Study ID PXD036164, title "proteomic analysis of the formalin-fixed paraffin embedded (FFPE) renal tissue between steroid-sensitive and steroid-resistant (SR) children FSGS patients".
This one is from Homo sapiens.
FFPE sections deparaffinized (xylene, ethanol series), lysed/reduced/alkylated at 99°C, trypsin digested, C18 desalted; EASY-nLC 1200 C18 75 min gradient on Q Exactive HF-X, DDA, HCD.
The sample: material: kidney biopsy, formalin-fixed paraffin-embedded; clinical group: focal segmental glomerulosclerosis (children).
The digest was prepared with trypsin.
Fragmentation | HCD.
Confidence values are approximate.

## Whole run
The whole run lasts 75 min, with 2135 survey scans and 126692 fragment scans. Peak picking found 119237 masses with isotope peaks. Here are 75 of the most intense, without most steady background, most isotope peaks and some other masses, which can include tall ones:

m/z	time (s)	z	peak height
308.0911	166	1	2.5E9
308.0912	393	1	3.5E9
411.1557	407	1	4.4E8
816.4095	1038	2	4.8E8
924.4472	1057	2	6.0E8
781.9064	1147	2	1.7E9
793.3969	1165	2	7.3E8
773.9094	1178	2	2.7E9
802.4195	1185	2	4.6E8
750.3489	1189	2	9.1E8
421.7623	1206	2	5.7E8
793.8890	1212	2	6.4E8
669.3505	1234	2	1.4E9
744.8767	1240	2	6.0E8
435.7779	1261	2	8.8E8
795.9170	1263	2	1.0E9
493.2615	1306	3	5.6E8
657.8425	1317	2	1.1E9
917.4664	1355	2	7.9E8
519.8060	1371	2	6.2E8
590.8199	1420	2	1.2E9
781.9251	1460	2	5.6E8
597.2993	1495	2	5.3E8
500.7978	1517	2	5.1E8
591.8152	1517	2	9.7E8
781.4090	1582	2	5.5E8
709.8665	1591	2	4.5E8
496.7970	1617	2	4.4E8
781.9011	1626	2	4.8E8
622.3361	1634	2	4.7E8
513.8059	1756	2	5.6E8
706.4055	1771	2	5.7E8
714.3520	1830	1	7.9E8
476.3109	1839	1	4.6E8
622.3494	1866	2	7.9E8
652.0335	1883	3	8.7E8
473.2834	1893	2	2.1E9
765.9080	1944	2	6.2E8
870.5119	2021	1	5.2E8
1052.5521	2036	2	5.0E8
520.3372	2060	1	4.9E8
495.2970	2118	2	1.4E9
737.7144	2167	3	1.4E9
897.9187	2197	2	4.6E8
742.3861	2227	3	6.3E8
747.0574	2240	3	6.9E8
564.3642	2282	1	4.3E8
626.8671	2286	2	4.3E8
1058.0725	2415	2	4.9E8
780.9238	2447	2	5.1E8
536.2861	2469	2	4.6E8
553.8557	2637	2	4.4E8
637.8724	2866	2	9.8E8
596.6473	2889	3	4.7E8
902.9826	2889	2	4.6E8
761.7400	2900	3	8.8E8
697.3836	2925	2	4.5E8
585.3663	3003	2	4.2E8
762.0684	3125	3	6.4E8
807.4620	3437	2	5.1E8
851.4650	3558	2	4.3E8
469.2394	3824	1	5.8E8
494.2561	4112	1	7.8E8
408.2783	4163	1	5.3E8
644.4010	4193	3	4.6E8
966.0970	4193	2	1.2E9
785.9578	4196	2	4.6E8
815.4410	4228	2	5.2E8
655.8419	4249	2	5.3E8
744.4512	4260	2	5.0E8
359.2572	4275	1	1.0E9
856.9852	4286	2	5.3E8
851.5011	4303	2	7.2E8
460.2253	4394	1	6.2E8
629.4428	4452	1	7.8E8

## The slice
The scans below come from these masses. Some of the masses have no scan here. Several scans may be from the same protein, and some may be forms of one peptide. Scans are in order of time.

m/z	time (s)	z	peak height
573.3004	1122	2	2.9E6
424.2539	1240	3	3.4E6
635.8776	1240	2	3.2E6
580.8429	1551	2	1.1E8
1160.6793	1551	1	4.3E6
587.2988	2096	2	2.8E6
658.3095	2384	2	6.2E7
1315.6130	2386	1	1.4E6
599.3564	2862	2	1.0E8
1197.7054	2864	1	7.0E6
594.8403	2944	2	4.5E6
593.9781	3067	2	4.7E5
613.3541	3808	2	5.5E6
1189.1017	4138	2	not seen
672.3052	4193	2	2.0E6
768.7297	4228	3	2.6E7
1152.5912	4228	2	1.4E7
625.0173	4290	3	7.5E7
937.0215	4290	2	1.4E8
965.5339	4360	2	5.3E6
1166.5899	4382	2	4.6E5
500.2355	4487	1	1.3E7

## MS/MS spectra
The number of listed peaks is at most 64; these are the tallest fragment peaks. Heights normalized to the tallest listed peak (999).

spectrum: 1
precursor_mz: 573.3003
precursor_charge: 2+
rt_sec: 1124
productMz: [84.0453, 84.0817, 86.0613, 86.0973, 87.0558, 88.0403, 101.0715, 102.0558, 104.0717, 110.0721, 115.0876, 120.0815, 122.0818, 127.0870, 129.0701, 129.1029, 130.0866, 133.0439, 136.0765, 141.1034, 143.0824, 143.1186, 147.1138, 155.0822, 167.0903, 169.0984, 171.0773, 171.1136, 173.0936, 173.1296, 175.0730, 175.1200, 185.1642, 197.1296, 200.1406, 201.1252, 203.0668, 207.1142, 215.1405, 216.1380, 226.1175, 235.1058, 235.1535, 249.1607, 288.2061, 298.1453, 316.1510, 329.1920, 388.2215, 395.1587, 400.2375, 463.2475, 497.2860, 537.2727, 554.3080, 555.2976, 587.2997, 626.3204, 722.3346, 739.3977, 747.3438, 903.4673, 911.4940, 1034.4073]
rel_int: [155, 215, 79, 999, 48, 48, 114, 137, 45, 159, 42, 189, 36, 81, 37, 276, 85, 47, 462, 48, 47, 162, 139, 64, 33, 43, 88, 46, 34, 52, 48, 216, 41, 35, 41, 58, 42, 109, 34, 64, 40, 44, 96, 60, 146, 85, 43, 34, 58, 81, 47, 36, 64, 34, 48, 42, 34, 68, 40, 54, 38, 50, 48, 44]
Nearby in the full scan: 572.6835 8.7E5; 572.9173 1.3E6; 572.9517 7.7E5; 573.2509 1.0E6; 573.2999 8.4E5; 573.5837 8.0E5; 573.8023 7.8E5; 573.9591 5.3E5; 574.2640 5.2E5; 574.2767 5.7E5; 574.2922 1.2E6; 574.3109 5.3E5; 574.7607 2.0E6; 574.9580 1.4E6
Fragment annotation: y(1)+ +K 147.1138, y(5)+ 463.2475, y(6)+ +Y 626.3204, y(7)+ +L 739.3977, y(9)+ +TA 911.4940, b(2)+ +YA 235.1058, y(1)-H2O+ 129.1029, y(1)-NH3+ 130.0866, y(2)-H2O+ 216.1380, a(2)+ 207.1142, imm. K-NH3 84.0817, imm. L/I 86.0973, imm. Y 136.0765
Sequences that fit: {"YATALYSAASK": "almost certain"}

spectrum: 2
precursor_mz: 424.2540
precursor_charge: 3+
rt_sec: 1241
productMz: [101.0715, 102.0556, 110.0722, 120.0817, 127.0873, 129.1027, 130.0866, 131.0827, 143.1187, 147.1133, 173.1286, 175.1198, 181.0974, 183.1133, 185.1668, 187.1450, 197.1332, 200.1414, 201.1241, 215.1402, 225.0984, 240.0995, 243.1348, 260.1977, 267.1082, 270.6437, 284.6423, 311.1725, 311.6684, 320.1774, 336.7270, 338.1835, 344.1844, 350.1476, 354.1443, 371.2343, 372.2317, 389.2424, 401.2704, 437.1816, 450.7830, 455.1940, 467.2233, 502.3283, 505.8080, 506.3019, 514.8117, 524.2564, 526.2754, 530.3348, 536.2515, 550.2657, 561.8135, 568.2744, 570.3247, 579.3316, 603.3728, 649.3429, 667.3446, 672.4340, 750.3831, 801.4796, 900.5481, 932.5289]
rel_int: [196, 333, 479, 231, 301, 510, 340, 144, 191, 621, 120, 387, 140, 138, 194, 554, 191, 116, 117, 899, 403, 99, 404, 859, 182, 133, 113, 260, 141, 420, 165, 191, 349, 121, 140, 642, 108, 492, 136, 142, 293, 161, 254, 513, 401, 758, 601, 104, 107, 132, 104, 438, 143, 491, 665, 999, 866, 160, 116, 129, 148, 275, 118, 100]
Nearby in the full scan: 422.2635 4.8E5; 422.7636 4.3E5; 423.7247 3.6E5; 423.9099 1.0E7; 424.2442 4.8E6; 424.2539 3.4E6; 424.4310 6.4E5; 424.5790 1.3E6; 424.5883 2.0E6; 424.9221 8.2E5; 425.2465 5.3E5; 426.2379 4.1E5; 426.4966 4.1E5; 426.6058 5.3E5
Fragment annotation: y(1)+ +R 175.1198, y(4)+ +ELL 530.3348, y(5)+ +K[+14.0157] 672.4340, y(5)++ 336.7270, y(6)+ +E 801.4796, y(7)+ +V 900.5481, y(7)++ 450.7830, y(8)++ +Q 514.8117, y(9)++ +E 579.3316, b(2)+ +LE 243.1348, y(8)-H2O++ 505.8080, y(8)-NH3++ 506.3019, y(9)-H2O++ 570.3247, a(2)+ 215.1402, imm. Q 101.0715, imm. E 102.0556
Sequences that fit: {"LEQVEK[+14.0157]ELLR": "highly likely"}

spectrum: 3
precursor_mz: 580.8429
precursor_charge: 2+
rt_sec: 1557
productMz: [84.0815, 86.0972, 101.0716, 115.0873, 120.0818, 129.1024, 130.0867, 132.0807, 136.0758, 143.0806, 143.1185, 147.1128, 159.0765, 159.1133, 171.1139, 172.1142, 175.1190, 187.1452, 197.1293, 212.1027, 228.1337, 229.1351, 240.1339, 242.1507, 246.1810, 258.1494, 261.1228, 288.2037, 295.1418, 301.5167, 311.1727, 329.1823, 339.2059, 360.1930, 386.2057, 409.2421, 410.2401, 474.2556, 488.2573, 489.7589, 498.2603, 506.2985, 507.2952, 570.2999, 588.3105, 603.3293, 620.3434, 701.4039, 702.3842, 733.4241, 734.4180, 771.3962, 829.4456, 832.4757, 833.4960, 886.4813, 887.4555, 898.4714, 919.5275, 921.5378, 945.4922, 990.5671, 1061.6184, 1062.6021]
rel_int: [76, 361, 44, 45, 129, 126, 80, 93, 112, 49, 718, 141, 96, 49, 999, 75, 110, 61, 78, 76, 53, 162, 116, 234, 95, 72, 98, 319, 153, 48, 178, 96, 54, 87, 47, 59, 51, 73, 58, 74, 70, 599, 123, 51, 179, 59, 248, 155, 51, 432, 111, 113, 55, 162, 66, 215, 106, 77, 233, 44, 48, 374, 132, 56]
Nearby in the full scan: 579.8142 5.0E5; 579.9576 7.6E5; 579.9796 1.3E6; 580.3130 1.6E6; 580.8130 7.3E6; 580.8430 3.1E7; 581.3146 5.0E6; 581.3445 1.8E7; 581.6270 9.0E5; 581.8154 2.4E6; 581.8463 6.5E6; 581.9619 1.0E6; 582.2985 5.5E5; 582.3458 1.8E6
Fragment annotation: y(1)+ +K 147.1128, y(2)+ +V 246.1810, y(3)+ +Y 409.2421, y(4)+ +P 506.2985, y(5)+ +N 620.3434, y(6)+ +L 733.4241, y(8)+ +SV 919.5275, y(9)+ +A 990.5671, y(10)+ +A 1061.6184, b(2)+ +VA 171.1139, b(3)+ +A 242.1507, b(4)+ +S 329.1823, y(1)-H2O+ 129.1024, y(1)-NH3+ 130.0867, b(4)-H2O+ 311.1727, b(5)-H2O+ 410.2401, b(8)-H2O+ 734.4180, b(9)-NH3+ 898.4714, a(2)+ 143.1185, int. AA-CO 115.0873, int. AA 143.0806, int. AS 159.0765, int. NP 212.1027, int. LN 228.1337, int. PY 261.1228, int. PYV 360.1930, imm. K-NH3 84.0815, imm. L/I 86.0972, imm. Y 136.0758
Sequences that fit: {"VAASVLNPYVK": "almost certain"}

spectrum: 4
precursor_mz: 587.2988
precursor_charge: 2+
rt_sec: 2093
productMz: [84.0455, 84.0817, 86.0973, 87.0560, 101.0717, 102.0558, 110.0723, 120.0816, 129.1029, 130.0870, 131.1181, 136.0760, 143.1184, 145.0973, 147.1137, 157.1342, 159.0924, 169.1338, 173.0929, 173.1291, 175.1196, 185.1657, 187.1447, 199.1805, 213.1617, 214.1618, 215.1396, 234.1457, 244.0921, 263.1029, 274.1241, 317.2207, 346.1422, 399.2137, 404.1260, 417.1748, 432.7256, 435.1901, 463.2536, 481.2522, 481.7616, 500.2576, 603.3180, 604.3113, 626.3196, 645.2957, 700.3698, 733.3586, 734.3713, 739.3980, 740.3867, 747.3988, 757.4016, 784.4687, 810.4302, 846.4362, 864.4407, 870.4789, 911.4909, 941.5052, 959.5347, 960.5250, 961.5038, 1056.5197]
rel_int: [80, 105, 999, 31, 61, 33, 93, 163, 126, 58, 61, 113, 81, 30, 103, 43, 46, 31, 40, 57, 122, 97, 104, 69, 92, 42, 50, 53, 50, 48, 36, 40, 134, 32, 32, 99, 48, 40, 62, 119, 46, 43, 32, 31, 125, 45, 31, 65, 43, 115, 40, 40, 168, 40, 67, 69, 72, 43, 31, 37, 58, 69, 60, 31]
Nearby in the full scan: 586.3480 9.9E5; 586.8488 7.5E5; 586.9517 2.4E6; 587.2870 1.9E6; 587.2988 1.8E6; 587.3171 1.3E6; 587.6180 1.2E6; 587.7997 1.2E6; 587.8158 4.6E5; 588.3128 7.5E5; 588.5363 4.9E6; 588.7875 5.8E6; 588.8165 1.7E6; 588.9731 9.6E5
Relative to scan 1, the neutral mass is about 28.00 Da heavier. Recurring here: scan 1's y(1)+, y(5)+, y(6)+, y(7)+ and y(9)+. Moved by the same mass: that scan's b(2)+ to 263.1029.
Fragment annotation: y(1)+ +K 147.1137, y(2)+ +S 234.1457, y(5)+ +SAA 463.2536, y(6)+ +Y 626.3196, y(7)+ +L 739.3980, y(8)+ +A 810.4302, y(9)+ +T 911.4909, b(2)+ +[+27.9949]-YA 263.1029, b(4)+ +TA 435.1901, y(1)-H2O+ 129.1029, y(1)-NH3+ 130.0870, b(3)-H2O+ 346.1422, b(4)-H2O+ 417.1748, imm. K-NH3 84.0817, imm. L/I 86.0973, imm. Y 136.0760
Sequences that fit: {"[+27.9949]-YATALYSAASK": "highly likely"}

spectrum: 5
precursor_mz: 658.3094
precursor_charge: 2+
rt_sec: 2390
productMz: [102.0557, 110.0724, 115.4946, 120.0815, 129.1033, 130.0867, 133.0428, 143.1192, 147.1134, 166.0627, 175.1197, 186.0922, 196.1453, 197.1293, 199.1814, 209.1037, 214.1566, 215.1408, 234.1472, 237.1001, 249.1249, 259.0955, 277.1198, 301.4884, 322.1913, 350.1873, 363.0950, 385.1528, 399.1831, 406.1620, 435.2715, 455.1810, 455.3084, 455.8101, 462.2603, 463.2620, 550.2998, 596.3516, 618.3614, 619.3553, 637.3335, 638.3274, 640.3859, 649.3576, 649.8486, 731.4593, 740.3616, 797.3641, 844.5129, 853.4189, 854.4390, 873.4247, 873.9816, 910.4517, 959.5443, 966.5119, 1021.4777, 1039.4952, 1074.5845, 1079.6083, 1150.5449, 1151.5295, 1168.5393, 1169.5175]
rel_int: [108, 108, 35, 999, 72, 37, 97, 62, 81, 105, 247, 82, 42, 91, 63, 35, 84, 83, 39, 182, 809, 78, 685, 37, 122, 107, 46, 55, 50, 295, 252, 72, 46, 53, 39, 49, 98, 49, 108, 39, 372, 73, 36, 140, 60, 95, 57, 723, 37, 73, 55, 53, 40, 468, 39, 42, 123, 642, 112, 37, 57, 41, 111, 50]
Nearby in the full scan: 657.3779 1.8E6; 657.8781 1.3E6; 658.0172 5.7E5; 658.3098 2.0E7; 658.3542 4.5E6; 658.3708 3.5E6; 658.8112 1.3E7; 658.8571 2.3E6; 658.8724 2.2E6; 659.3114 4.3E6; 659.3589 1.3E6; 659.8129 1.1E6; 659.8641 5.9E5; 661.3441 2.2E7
Fragment annotation: y(1)+ +R 175.1197, y(2)+ +F 322.1913, y(3)+ +L 435.2715, y(4)+ +D 550.2998, y(5)+ +S 637.3335, y(6)+ +C[+57.0215] 797.3641, y(6)++ 399.1831, y(7)+ +L 910.4517, y(8)+ +E 1039.4952, y(9)+ +E 1168.5393, b(2)+ +FE 277.1198, b(3)+ +E 406.1620, y(8)-H2O+ 1021.4777, a(2)+ 249.1249, int. EE 259.0955, imm. E 102.0557, imm. F 120.0815, imm. C(cam) 133.0428
Sequences that fit: {"FEELC[+57.0215]SDLFR": "almost certain"}

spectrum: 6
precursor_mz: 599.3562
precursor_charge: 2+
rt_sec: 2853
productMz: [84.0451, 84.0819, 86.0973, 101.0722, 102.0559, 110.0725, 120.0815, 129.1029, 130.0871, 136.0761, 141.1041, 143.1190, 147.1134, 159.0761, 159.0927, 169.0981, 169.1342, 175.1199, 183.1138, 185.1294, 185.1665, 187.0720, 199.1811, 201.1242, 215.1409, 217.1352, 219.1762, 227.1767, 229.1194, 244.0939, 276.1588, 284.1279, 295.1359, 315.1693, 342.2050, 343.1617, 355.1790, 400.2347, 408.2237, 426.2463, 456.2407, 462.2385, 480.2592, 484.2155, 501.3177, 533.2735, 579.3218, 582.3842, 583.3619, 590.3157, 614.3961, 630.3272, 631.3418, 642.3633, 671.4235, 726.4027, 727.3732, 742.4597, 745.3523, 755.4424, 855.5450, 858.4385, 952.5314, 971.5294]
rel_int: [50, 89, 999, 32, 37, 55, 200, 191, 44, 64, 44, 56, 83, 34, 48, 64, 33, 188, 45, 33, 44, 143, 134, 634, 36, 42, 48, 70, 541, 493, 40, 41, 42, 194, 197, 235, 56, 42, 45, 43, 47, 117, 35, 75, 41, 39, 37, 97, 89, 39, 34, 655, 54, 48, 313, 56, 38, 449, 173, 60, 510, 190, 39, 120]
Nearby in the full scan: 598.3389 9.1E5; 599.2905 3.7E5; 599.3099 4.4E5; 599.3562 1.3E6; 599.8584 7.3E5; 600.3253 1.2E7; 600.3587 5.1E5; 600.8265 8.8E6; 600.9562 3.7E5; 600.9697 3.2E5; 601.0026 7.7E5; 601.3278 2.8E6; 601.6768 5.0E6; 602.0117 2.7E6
Fragment annotation: y(1)+ +R 175.1199, y(4)+ +NVL 501.3177, y(5)+ +L 614.3961, y(6)+ +G 671.4235, y(7)+ +A 742.4597, y(8)+ +I 855.5450, b(2)+ +DA 187.0720, b(3)+ +G 244.0939, b(4)+ +V 343.1617, a(2)+ 159.0761, a(4)+ 315.1693, imm. L/I 86.0973
Sequences that fit: {"DAGVIAGLNVLR": "almost certain"}

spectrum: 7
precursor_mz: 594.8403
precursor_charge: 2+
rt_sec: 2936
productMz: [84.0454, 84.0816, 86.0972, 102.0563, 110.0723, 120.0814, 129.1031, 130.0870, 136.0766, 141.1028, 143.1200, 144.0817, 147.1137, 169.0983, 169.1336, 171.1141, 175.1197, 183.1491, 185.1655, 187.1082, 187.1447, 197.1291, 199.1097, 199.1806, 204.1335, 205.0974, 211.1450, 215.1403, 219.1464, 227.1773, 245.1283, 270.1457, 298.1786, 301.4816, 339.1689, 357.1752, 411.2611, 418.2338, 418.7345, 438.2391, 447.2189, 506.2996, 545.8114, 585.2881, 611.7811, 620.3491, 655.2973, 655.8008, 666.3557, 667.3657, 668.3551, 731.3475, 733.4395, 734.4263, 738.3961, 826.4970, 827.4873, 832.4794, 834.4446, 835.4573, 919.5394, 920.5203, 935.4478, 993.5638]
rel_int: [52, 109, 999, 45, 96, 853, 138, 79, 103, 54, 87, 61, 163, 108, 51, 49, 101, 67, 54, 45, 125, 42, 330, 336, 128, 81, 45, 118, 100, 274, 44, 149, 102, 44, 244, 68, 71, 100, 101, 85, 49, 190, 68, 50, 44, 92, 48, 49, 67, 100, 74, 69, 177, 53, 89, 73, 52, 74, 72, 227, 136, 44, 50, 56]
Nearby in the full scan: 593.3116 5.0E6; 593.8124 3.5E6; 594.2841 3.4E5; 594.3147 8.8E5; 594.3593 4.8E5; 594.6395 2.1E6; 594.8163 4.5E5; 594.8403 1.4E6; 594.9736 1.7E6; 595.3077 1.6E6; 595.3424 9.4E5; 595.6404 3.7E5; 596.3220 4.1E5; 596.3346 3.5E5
Relative to scan 3, the neutral mass is about 27.99 Da heavier. The peaks in common include scan 3's y(1)+, y(4)+, y(5)+, y(6)+ and y(8)+. Shifted by that mass: that scan's b(2)+ to 199.1097, b(3)+ to 270.1457, b(4)+ to 357.1752.
Fragment annotation: y(1)+ +K 147.1137, y(4)+ +PYV 506.2996, y(5)+ +N 620.3491, y(6)+ +L 733.4395, y(7)+ +V 832.4794, y(8)+ +S 919.5394, b(2)+ +[+27.9949]-VA 199.1097, b(3)+ +A 270.1457, b(4)+ +S 357.1752, y(1)-H2O+ 129.1031, y(1)-NH3+ 130.0870, b(4)-H2O+ 339.1689, b(5)-H2O+ 438.2391, b(7)-NH3+ 666.3557, a(2)+ 171.1141, imm. K-NH3 84.0816, imm. L/I 86.0972, imm. Y 136.0766
Sequences that fit: {"[+27.9949]-VAASVLNPYVK": "highly likely"}

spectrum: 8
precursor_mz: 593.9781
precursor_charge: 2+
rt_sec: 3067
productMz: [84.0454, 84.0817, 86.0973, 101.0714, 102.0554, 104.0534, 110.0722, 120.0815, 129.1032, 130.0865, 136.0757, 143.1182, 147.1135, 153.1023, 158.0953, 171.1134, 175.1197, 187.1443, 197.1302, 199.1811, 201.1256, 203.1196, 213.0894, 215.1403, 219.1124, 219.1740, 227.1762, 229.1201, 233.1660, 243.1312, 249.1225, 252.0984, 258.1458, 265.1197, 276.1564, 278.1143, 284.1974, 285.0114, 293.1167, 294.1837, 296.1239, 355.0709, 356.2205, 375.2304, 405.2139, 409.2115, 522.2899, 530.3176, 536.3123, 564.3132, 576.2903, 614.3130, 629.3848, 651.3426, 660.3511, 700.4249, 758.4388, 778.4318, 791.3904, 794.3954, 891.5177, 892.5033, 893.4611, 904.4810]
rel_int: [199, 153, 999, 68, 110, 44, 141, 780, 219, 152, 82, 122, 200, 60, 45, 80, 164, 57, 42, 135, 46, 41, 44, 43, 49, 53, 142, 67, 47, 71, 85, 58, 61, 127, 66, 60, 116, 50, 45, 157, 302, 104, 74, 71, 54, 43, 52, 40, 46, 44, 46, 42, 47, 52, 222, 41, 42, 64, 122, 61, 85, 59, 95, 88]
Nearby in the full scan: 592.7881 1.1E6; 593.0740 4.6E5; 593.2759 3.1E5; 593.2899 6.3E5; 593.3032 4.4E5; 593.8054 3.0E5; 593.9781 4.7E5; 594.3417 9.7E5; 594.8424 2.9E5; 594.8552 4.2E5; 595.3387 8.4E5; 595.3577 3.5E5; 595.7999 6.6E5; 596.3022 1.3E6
Fragment annotation: nothing assigned
Sequences that fit: none found

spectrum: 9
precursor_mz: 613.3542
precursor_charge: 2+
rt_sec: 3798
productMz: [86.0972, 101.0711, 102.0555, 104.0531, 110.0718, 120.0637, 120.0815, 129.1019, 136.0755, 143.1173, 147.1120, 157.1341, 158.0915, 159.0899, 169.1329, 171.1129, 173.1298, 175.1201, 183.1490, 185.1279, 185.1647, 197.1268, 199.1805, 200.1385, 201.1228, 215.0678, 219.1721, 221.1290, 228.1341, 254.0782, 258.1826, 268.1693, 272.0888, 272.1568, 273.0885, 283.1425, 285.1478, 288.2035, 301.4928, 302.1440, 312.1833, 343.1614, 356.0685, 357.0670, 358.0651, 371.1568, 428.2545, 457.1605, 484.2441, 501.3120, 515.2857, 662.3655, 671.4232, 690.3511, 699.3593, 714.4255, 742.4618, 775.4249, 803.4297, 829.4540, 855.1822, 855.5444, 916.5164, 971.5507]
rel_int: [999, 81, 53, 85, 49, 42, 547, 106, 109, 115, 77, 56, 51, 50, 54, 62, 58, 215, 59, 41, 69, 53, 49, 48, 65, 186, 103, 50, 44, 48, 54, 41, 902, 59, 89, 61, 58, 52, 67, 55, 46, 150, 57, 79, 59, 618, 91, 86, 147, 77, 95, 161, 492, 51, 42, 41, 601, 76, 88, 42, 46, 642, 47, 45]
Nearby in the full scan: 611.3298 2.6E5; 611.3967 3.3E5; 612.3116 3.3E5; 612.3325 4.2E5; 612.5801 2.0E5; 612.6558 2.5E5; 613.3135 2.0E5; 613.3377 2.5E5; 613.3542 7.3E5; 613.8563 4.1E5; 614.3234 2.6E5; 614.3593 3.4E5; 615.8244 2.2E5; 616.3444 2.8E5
Relative to scan 6, this peptide measures about 28.00 Da heavier. Shared peaks include that scan's y(1)+, y(4)+, y(6)+, y(7)+ and y(8)+. Shifted by that mass: that scan's b(2)+ to 215.0678, b(3)+ to 272.0888, b(4)+ to 371.1568.
Fragment annotation: y(1)+ +R 175.1201, y(2)+ +L 288.2035, y(4)+ +NV 501.3120, y(6)+ +GL 671.4232, y(7)+ +A 742.4618, y(8)+ +I 855.5444, b(2)+ +[+27.9949]-DA 215.0678, b(3)+ +G 272.0888, b(4)+ +V 371.1568, b(5)+ +I 484.2441, y(1)-NH3+ 158.0915, b(3)-H2O+ 254.0782, a(4)+ 343.1614, int. GL-CO 143.1173, int. IA-CO 157.1341, int. GL 171.1129, int. IA 185.1279, int. LN-CO 200.1385, int. LN 228.1341, imm. L/I 86.0972
Sequences that fit: {"[+27.9949]-DAGVIAGLNVLR": "highly likely"}

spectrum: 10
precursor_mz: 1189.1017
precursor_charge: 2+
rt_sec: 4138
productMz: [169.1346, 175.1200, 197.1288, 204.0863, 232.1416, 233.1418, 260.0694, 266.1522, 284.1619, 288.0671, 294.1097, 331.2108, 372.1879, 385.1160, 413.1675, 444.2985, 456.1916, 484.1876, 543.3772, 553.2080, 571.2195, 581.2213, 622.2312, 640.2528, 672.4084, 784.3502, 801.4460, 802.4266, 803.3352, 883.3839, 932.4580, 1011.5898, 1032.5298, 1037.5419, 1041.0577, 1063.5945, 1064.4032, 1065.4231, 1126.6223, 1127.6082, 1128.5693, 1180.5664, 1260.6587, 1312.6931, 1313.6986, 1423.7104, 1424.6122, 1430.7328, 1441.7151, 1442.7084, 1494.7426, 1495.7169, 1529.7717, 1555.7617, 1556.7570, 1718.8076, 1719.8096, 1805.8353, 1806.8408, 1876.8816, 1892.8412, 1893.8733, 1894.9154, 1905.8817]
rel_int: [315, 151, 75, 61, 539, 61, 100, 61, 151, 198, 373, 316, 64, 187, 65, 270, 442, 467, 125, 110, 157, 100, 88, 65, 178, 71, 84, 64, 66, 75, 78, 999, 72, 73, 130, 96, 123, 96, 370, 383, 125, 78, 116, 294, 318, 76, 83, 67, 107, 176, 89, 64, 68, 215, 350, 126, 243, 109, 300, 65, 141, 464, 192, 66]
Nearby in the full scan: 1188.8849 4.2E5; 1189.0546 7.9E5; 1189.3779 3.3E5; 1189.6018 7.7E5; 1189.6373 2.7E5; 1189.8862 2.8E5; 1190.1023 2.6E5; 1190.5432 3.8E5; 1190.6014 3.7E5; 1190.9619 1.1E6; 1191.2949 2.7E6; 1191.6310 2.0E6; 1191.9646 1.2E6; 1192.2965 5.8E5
Fragment annotation: y(13)+ 1260.6587, y(14)+ +Y 1423.7104, y(15)+ +A 1494.7426, b(3)+ +[+57.0215]-SIN 372.1879, b(7)+ 784.3502, precursor-NH3++ 1180.5664
Sequences that fit: {"[+57.0215]-SINPDEAVAYGAAVQAAILM[+15.9949]GDK": "less likely", "ESVRAPPNRTIFDSDLMDSAR": "less likely"}
Different peptides fit this precursor.

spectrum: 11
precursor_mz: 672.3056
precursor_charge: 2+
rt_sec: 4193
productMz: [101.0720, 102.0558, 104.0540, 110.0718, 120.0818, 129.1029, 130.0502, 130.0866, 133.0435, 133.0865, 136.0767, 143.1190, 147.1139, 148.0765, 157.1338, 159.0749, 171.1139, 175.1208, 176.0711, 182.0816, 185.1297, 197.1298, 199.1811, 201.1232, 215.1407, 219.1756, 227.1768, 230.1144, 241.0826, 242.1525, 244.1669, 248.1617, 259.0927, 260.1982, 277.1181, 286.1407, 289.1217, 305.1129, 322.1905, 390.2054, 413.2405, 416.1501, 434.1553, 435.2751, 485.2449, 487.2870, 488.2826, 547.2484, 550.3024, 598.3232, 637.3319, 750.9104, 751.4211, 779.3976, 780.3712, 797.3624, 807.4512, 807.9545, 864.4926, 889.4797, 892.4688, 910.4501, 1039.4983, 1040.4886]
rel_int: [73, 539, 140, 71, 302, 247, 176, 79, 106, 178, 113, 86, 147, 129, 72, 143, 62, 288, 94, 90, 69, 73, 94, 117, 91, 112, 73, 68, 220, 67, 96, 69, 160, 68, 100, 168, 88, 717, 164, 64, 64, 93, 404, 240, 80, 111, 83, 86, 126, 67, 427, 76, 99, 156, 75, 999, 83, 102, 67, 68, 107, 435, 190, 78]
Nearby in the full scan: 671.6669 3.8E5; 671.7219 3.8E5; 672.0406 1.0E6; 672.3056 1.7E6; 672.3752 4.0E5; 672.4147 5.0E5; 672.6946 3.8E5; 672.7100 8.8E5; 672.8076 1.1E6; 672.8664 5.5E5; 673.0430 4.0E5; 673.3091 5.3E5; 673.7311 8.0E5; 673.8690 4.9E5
Against scan 5, the neutral mass is about 27.99 Da heavier. The peaks in common include scan 5's y(1)+, y(2)+, y(3)+, y(4)+, y(5)+, y(6)+, y(7)+ and y(8)+. Shifted by that mass: scan 5's b(2)+ to 305.1129, b(3)+ to 434.1553.
Fragment annotation: y(1)+ +R 175.1208, y(2)+ +F 322.1905, y(3)+ +L 435.2751, y(4)+ +D 550.3024, y(5)+ +S 637.3319, y(6)+ +C[+57.0215] 797.3624, y(7)+ +L 910.4501, y(8)+ +E 1039.4983, b(1)+ +[+27.9949]-F 176.0711, b(2)+ +E 305.1129, b(3)+ +E 434.1553, b(4)+ +L 547.2484, b(3)-H2O+ 416.1501, a(1)+ 148.0765, a(2)+ 277.1181, int. EE-H2O 241.0826, int. EE 259.0927, imm. E 102.0558, imm. F 120.0818, imm. C(cam) 133.0435
Sequences that fit: {"[+27.9949]-FEELC[+57.0215]SDLFR": "highly likely"}

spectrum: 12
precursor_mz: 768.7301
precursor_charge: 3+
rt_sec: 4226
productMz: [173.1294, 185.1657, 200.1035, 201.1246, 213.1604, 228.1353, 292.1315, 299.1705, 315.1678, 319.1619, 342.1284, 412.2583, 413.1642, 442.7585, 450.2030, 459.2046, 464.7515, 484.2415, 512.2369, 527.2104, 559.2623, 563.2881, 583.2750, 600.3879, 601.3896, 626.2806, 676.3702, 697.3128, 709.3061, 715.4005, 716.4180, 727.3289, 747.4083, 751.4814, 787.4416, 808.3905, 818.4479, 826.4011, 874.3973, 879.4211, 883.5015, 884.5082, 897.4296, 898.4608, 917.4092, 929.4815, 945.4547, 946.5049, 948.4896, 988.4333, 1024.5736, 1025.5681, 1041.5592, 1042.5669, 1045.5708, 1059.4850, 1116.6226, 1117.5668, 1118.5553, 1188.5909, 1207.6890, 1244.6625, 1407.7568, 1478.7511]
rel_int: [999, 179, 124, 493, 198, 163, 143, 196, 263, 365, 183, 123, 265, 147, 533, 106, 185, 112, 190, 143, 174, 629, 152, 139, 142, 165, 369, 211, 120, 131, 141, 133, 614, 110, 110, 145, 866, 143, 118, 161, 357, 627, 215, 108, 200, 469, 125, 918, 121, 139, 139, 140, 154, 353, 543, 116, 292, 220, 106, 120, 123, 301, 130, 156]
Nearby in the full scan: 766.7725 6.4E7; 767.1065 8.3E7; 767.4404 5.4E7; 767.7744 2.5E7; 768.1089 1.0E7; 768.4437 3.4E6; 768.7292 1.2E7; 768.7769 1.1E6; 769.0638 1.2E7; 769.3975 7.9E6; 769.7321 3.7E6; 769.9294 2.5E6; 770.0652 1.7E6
Fragment annotation: y(3)+ +GDK 319.1619, y(4)+ +M 450.2030, y(5)+ +L 563.2881, y(6)+ +I 676.3702, y(7)+ +A 747.4083, y(8)+ +A 818.4479, y(9)+ +Q 946.5049, y(10)+ +V 1045.5708, y(11)+ +A 1116.6226, y(13)+ +GA 1244.6625, y(15)+ +AY 1478.7511, b(2)+ +SI 201.1246, b(3)+ +N 315.1678, b(7)+ 727.3289, b(8)+ +V 826.4011, b(9)+ +A 897.4296, y(9)-NH3+ 929.4815, y(9)-H2O++ 464.7515, b(7)-H2O+ 709.3061, b(8)-H2O+ 808.3905, b(9)-H2O+ 879.4211, a(2)+ 173.1294, int. QA 200.1035, int. IN 228.1353, int. AYG 292.1315, int. AVQ 299.1705, int. PDE 342.1284, int. PDEAV 512.2369, int. PDEAVA 583.2750
Sequences that fit: {"SINPDEAVAYGAAVQAAILMGDK": "almost certain"}

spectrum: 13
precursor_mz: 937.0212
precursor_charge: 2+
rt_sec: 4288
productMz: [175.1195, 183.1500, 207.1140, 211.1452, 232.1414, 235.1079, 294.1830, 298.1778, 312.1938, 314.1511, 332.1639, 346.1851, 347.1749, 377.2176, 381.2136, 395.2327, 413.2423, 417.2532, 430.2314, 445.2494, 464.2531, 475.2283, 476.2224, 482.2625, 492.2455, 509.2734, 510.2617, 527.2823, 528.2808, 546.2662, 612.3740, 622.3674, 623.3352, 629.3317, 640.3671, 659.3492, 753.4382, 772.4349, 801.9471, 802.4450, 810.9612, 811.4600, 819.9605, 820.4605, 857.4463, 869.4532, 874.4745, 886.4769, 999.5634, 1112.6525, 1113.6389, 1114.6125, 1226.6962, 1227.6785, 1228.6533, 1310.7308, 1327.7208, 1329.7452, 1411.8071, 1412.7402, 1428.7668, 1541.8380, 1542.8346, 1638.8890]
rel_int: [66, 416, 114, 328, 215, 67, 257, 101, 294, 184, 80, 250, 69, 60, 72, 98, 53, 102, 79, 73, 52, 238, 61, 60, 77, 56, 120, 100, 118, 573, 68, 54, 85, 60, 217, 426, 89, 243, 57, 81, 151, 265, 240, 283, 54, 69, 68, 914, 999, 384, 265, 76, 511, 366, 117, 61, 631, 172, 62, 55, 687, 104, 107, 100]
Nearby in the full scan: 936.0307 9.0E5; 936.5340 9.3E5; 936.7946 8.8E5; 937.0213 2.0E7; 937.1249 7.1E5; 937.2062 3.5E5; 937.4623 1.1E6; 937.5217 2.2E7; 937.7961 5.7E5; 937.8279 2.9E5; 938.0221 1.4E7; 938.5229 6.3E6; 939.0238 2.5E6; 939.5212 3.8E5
Fragment annotation: y(1)+ +R 175.1195, y(2)+ +G 232.1414, y(3)+ +N 346.1851, y(4)+ +E 475.2283, y(5)+ +A 546.2662, y(6)+ +L 659.3492, y(7)+ +L 772.4349, y(8)+ +N 886.4769, y(9)+ +I 999.5634, y(10)+ +L 1112.6525, y(11)+ +N 1226.6962, y(12)+ +T 1327.7208, y(13)+ +T 1428.7668, y(14)+ +L 1541.8380, y(15)+ +P 1638.8890, y(15)++ 819.9605, b(2)+ +FS 235.1079, b(3)+ +P 332.1639, b(4)+ +L 445.2494, b(8)+ 874.4745, y(8)-NH3+ 869.4532, y(15)-H2O++ 810.9612, y(15)-NH3++ 811.4600, b(3)-H2O+ 314.1511, b(5)-H2O+ 528.2808, b(6)-H2O+ 629.3317, b(8)-NH3+ 857.4463, b(12)-NH3+ 1310.7308, a(2)+ 207.1140, a(4)+ 417.2532, int. PL-CO 183.1500, int. PL 211.1452, int. PLT-H2O 294.1830, int. SPL 298.1778, int. PLT 312.1938, int. PLTT 413.2423, int. LTTN 430.2314, int. PLTTN 527.2823, int. PLTTNL 640.3671, y(15)++ isotope 820.4605, y(14)+ isotope 1542.8346
Sequences that fit: {"FSPLTTNLINLLAENGR": "almost certain"}

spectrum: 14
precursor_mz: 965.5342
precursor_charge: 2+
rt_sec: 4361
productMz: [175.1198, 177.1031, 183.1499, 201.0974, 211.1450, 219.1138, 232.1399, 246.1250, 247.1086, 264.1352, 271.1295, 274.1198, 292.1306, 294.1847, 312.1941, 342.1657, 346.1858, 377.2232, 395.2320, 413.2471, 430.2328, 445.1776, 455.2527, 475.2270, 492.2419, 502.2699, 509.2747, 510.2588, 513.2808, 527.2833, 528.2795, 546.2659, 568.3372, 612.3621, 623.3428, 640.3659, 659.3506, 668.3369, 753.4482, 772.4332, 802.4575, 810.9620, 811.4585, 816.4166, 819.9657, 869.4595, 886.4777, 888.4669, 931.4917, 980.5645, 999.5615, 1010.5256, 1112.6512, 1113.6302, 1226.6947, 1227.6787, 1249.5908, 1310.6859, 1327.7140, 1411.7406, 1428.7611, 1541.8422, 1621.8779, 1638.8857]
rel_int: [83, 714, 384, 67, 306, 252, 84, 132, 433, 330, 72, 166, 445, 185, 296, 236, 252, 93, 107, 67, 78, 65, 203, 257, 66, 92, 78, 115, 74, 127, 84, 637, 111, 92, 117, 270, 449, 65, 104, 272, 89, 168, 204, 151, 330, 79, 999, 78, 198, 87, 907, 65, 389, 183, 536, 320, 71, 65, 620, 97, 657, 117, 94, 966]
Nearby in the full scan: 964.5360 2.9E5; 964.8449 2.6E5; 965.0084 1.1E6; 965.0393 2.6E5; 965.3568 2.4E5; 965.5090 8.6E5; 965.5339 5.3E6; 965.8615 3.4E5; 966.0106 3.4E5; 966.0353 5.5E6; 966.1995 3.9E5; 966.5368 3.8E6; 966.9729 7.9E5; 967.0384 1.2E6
Compared with scan 13, this peptide measures about 57.03 Da heavier. Recurring here: scan 13's y(5)+, y(6)+, y(7)+, y(8)+, y(9)+, y(10)+, y(11)+ and y(15)++. Moved by the same mass: scan 13's b(2)+ to 292.1306, b(4)+ to 502.2699, b(8)+ to 931.4917.
Fragment annotation: y(1)+ +R 175.1198, y(2)+ +G 232.1399, y(3)+ +N 346.1858, y(4)+ +E 475.2270, y(5)+ +A 546.2659, y(6)+ +L 659.3506, y(7)+ +L 772.4332, y(8)+ +N 886.4777, y(9)+ +I 999.5615, y(10)+ +L 1112.6512, y(11)+ +N 1226.6947, y(15)++ 819.9657, b(2)+ +[+57.0215]-FS 292.1306, b(4)+ +PL 502.2699, b(8)+ 931.4917, y(8)-NH3+ 869.4595, y(15)-NH3+ 1621.8779, y(15)-H2O++ 810.9620, y(15)-NH3++ 811.4585, b(2)-H2O+ 274.1198, a(1)+ 177.1031, a(2)+ 264.1352, int. PL-CO 183.1499, int. PL 211.1450, int. PLT-H2O 294.1847, int. PLT 312.1941, int. LTTN 430.2328, int. PLTTN 527.2833, int. PLTTNL 640.3659
Sequences that fit: {"[+57.0215]-FSPLTTNLINLLAENGR": "more likely than not"}

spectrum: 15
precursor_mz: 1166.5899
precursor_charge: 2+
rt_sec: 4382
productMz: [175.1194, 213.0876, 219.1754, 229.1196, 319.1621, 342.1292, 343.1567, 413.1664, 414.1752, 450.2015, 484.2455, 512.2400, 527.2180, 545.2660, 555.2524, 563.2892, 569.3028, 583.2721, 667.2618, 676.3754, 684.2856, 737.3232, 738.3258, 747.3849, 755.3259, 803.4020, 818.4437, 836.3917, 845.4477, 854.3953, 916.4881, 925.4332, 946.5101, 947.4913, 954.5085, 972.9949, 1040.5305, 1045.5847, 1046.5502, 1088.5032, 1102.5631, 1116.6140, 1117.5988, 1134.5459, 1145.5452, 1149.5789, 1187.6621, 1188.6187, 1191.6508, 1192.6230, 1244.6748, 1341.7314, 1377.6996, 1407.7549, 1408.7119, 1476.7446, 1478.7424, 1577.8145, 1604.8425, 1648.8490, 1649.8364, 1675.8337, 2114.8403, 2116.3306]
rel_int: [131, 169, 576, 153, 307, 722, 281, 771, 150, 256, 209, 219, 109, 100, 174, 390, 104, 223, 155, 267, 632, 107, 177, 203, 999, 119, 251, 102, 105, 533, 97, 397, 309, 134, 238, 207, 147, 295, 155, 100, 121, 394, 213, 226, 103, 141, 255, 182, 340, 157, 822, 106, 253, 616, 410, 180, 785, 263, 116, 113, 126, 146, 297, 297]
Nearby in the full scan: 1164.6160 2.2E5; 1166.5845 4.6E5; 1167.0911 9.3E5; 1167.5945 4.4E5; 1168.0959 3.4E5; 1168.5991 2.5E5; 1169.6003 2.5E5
Compared with scan 12, the neutral mass is about 28.00 Da heavier. Recurring here: scan 12's y(4)+, y(5)+, y(6)+, y(8)+, y(9)+, y(10)+, y(11)+ and y(13)+. Shifted by that mass: scan 12's b(2)+ to 229.1196, b(3)+ to 343.1567, b(7)+ to 755.3259, b(8)+ to 854.3953, b(9)+ to 925.4332.
Fragment annotation: y(3)+ +GDK 319.1621, y(4)+ +M 450.2015, y(5)+ +L 563.2892, y(6)+ +I 676.3754, y(8)+ +AA 818.4437, y(9)+ +Q 946.5101, y(10)+ +V 1045.5847, y(11)+ +A 1116.6140, y(12)+ +A 1187.6621, y(13)+ +G 1244.6748, y(14)+ +Y 1407.7549, y(16)+ +VA 1577.8145, y(17)+ +A 1648.8490, b(2)+ +[+27.9949]-SI 229.1196, b(3)+ +N 343.1567, b(5)+ +PD 555.2524, b(6)+ +E 684.2856, b(7)+ +A 755.3259, b(8)+ +V 854.3953, b(9)+ +A 925.4332, b(10)+ +Y 1088.5032, b(6)-NH3+ 667.2618, b(7)-H2O+ 737.3232, b(8)-H2O+ 836.3917, int. PD 213.0876, int. PDE 342.1292, int. PDEA 413.1664, int. PDEAV 512.2400, int. PDEAVA 583.2721
Sequences that fit: {"[+27.9949]-SINPDEAVAYGAAVQAAILMGDK": "highly likely"}

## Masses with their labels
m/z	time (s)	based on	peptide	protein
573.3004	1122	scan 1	YATALYSAASK	ATP5PO
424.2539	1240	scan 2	LEQVEK[+14.0157]ELLR	ATP5PO
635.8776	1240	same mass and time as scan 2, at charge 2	LEQVEK[+14.0157]ELLR	ATP5PO
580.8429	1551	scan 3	VAASVLNPYVK	ATP5PO
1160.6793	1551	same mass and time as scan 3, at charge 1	VAASVLNPYVK	ATP5PO
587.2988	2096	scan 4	[+27.9949]-YATALYSAASK	ATP5PO
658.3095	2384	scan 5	FEELC[+57.0215]SDLFR	HSPA1A (or a close relative)
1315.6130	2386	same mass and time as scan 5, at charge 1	FEELC[+57.0215]SDLFR	HSPA1A (or a close relative)
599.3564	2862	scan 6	DAGVIAGLNVLR	HSPA1A (or a close relative)
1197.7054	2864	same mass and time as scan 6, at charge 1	DAGVIAGLNVLR	HSPA1A (or a close relative)
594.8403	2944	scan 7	[+27.9949]-VAASVLNPYVK	ATP5PO
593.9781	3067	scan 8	unknown	-
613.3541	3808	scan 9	[+27.9949]-DAGVIAGLNVLR	HSPA1A (or a close relative)
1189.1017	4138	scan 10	[+57.0215]-SINPDEAVAYGAAVQAAILM[+15.9949]GDK (only a guess)	HSPA1A (or a close relative), if the peptide is right
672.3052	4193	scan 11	[+27.9949]-FEELC[+57.0215]SDLFR	HSPA1A (or a close relative)
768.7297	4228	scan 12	SINPDEAVAYGAAVQAAILMGDK	HSPA1A (or a close relative)
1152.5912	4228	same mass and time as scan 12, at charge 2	SINPDEAVAYGAAVQAAILMGDK	HSPA1A (or a close relative)
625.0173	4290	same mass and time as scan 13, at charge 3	FSPLTTNLINLLAENGR	ATP5PO
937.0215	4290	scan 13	FSPLTTNLINLLAENGR	ATP5PO
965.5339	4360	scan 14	[+57.0215]-FSPLTTNLINLLAENGR (uncertain)	ATP5PO, if the peptide is right
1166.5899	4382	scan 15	[+27.9949]-SINPDEAVAYGAAVQAAILMGDK	HSPA1A (or a close relative)
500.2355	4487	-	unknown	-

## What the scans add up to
- Scans 1, 2, 3, 4, 7 and 13: 4 peptides of ATP synthase peripheral stalk subunit OSCP, mitochondrial (ATP5PO, P48047). These scans cover residues 41-51, 55-64, 74-84 and 101-117 of its 213 residues. Scan 14 may belong here too.
- Scans 5, 6, 9, 11, 12 and 15: 3 peptides of Heat shock 70 kDa protein 1A (HSPA1A, P0DMV8). These scans cover residues 160-171, 302-311 and 362-384 of its 641 residues. Each could also come from a close relative. Scan 10 may belong here too.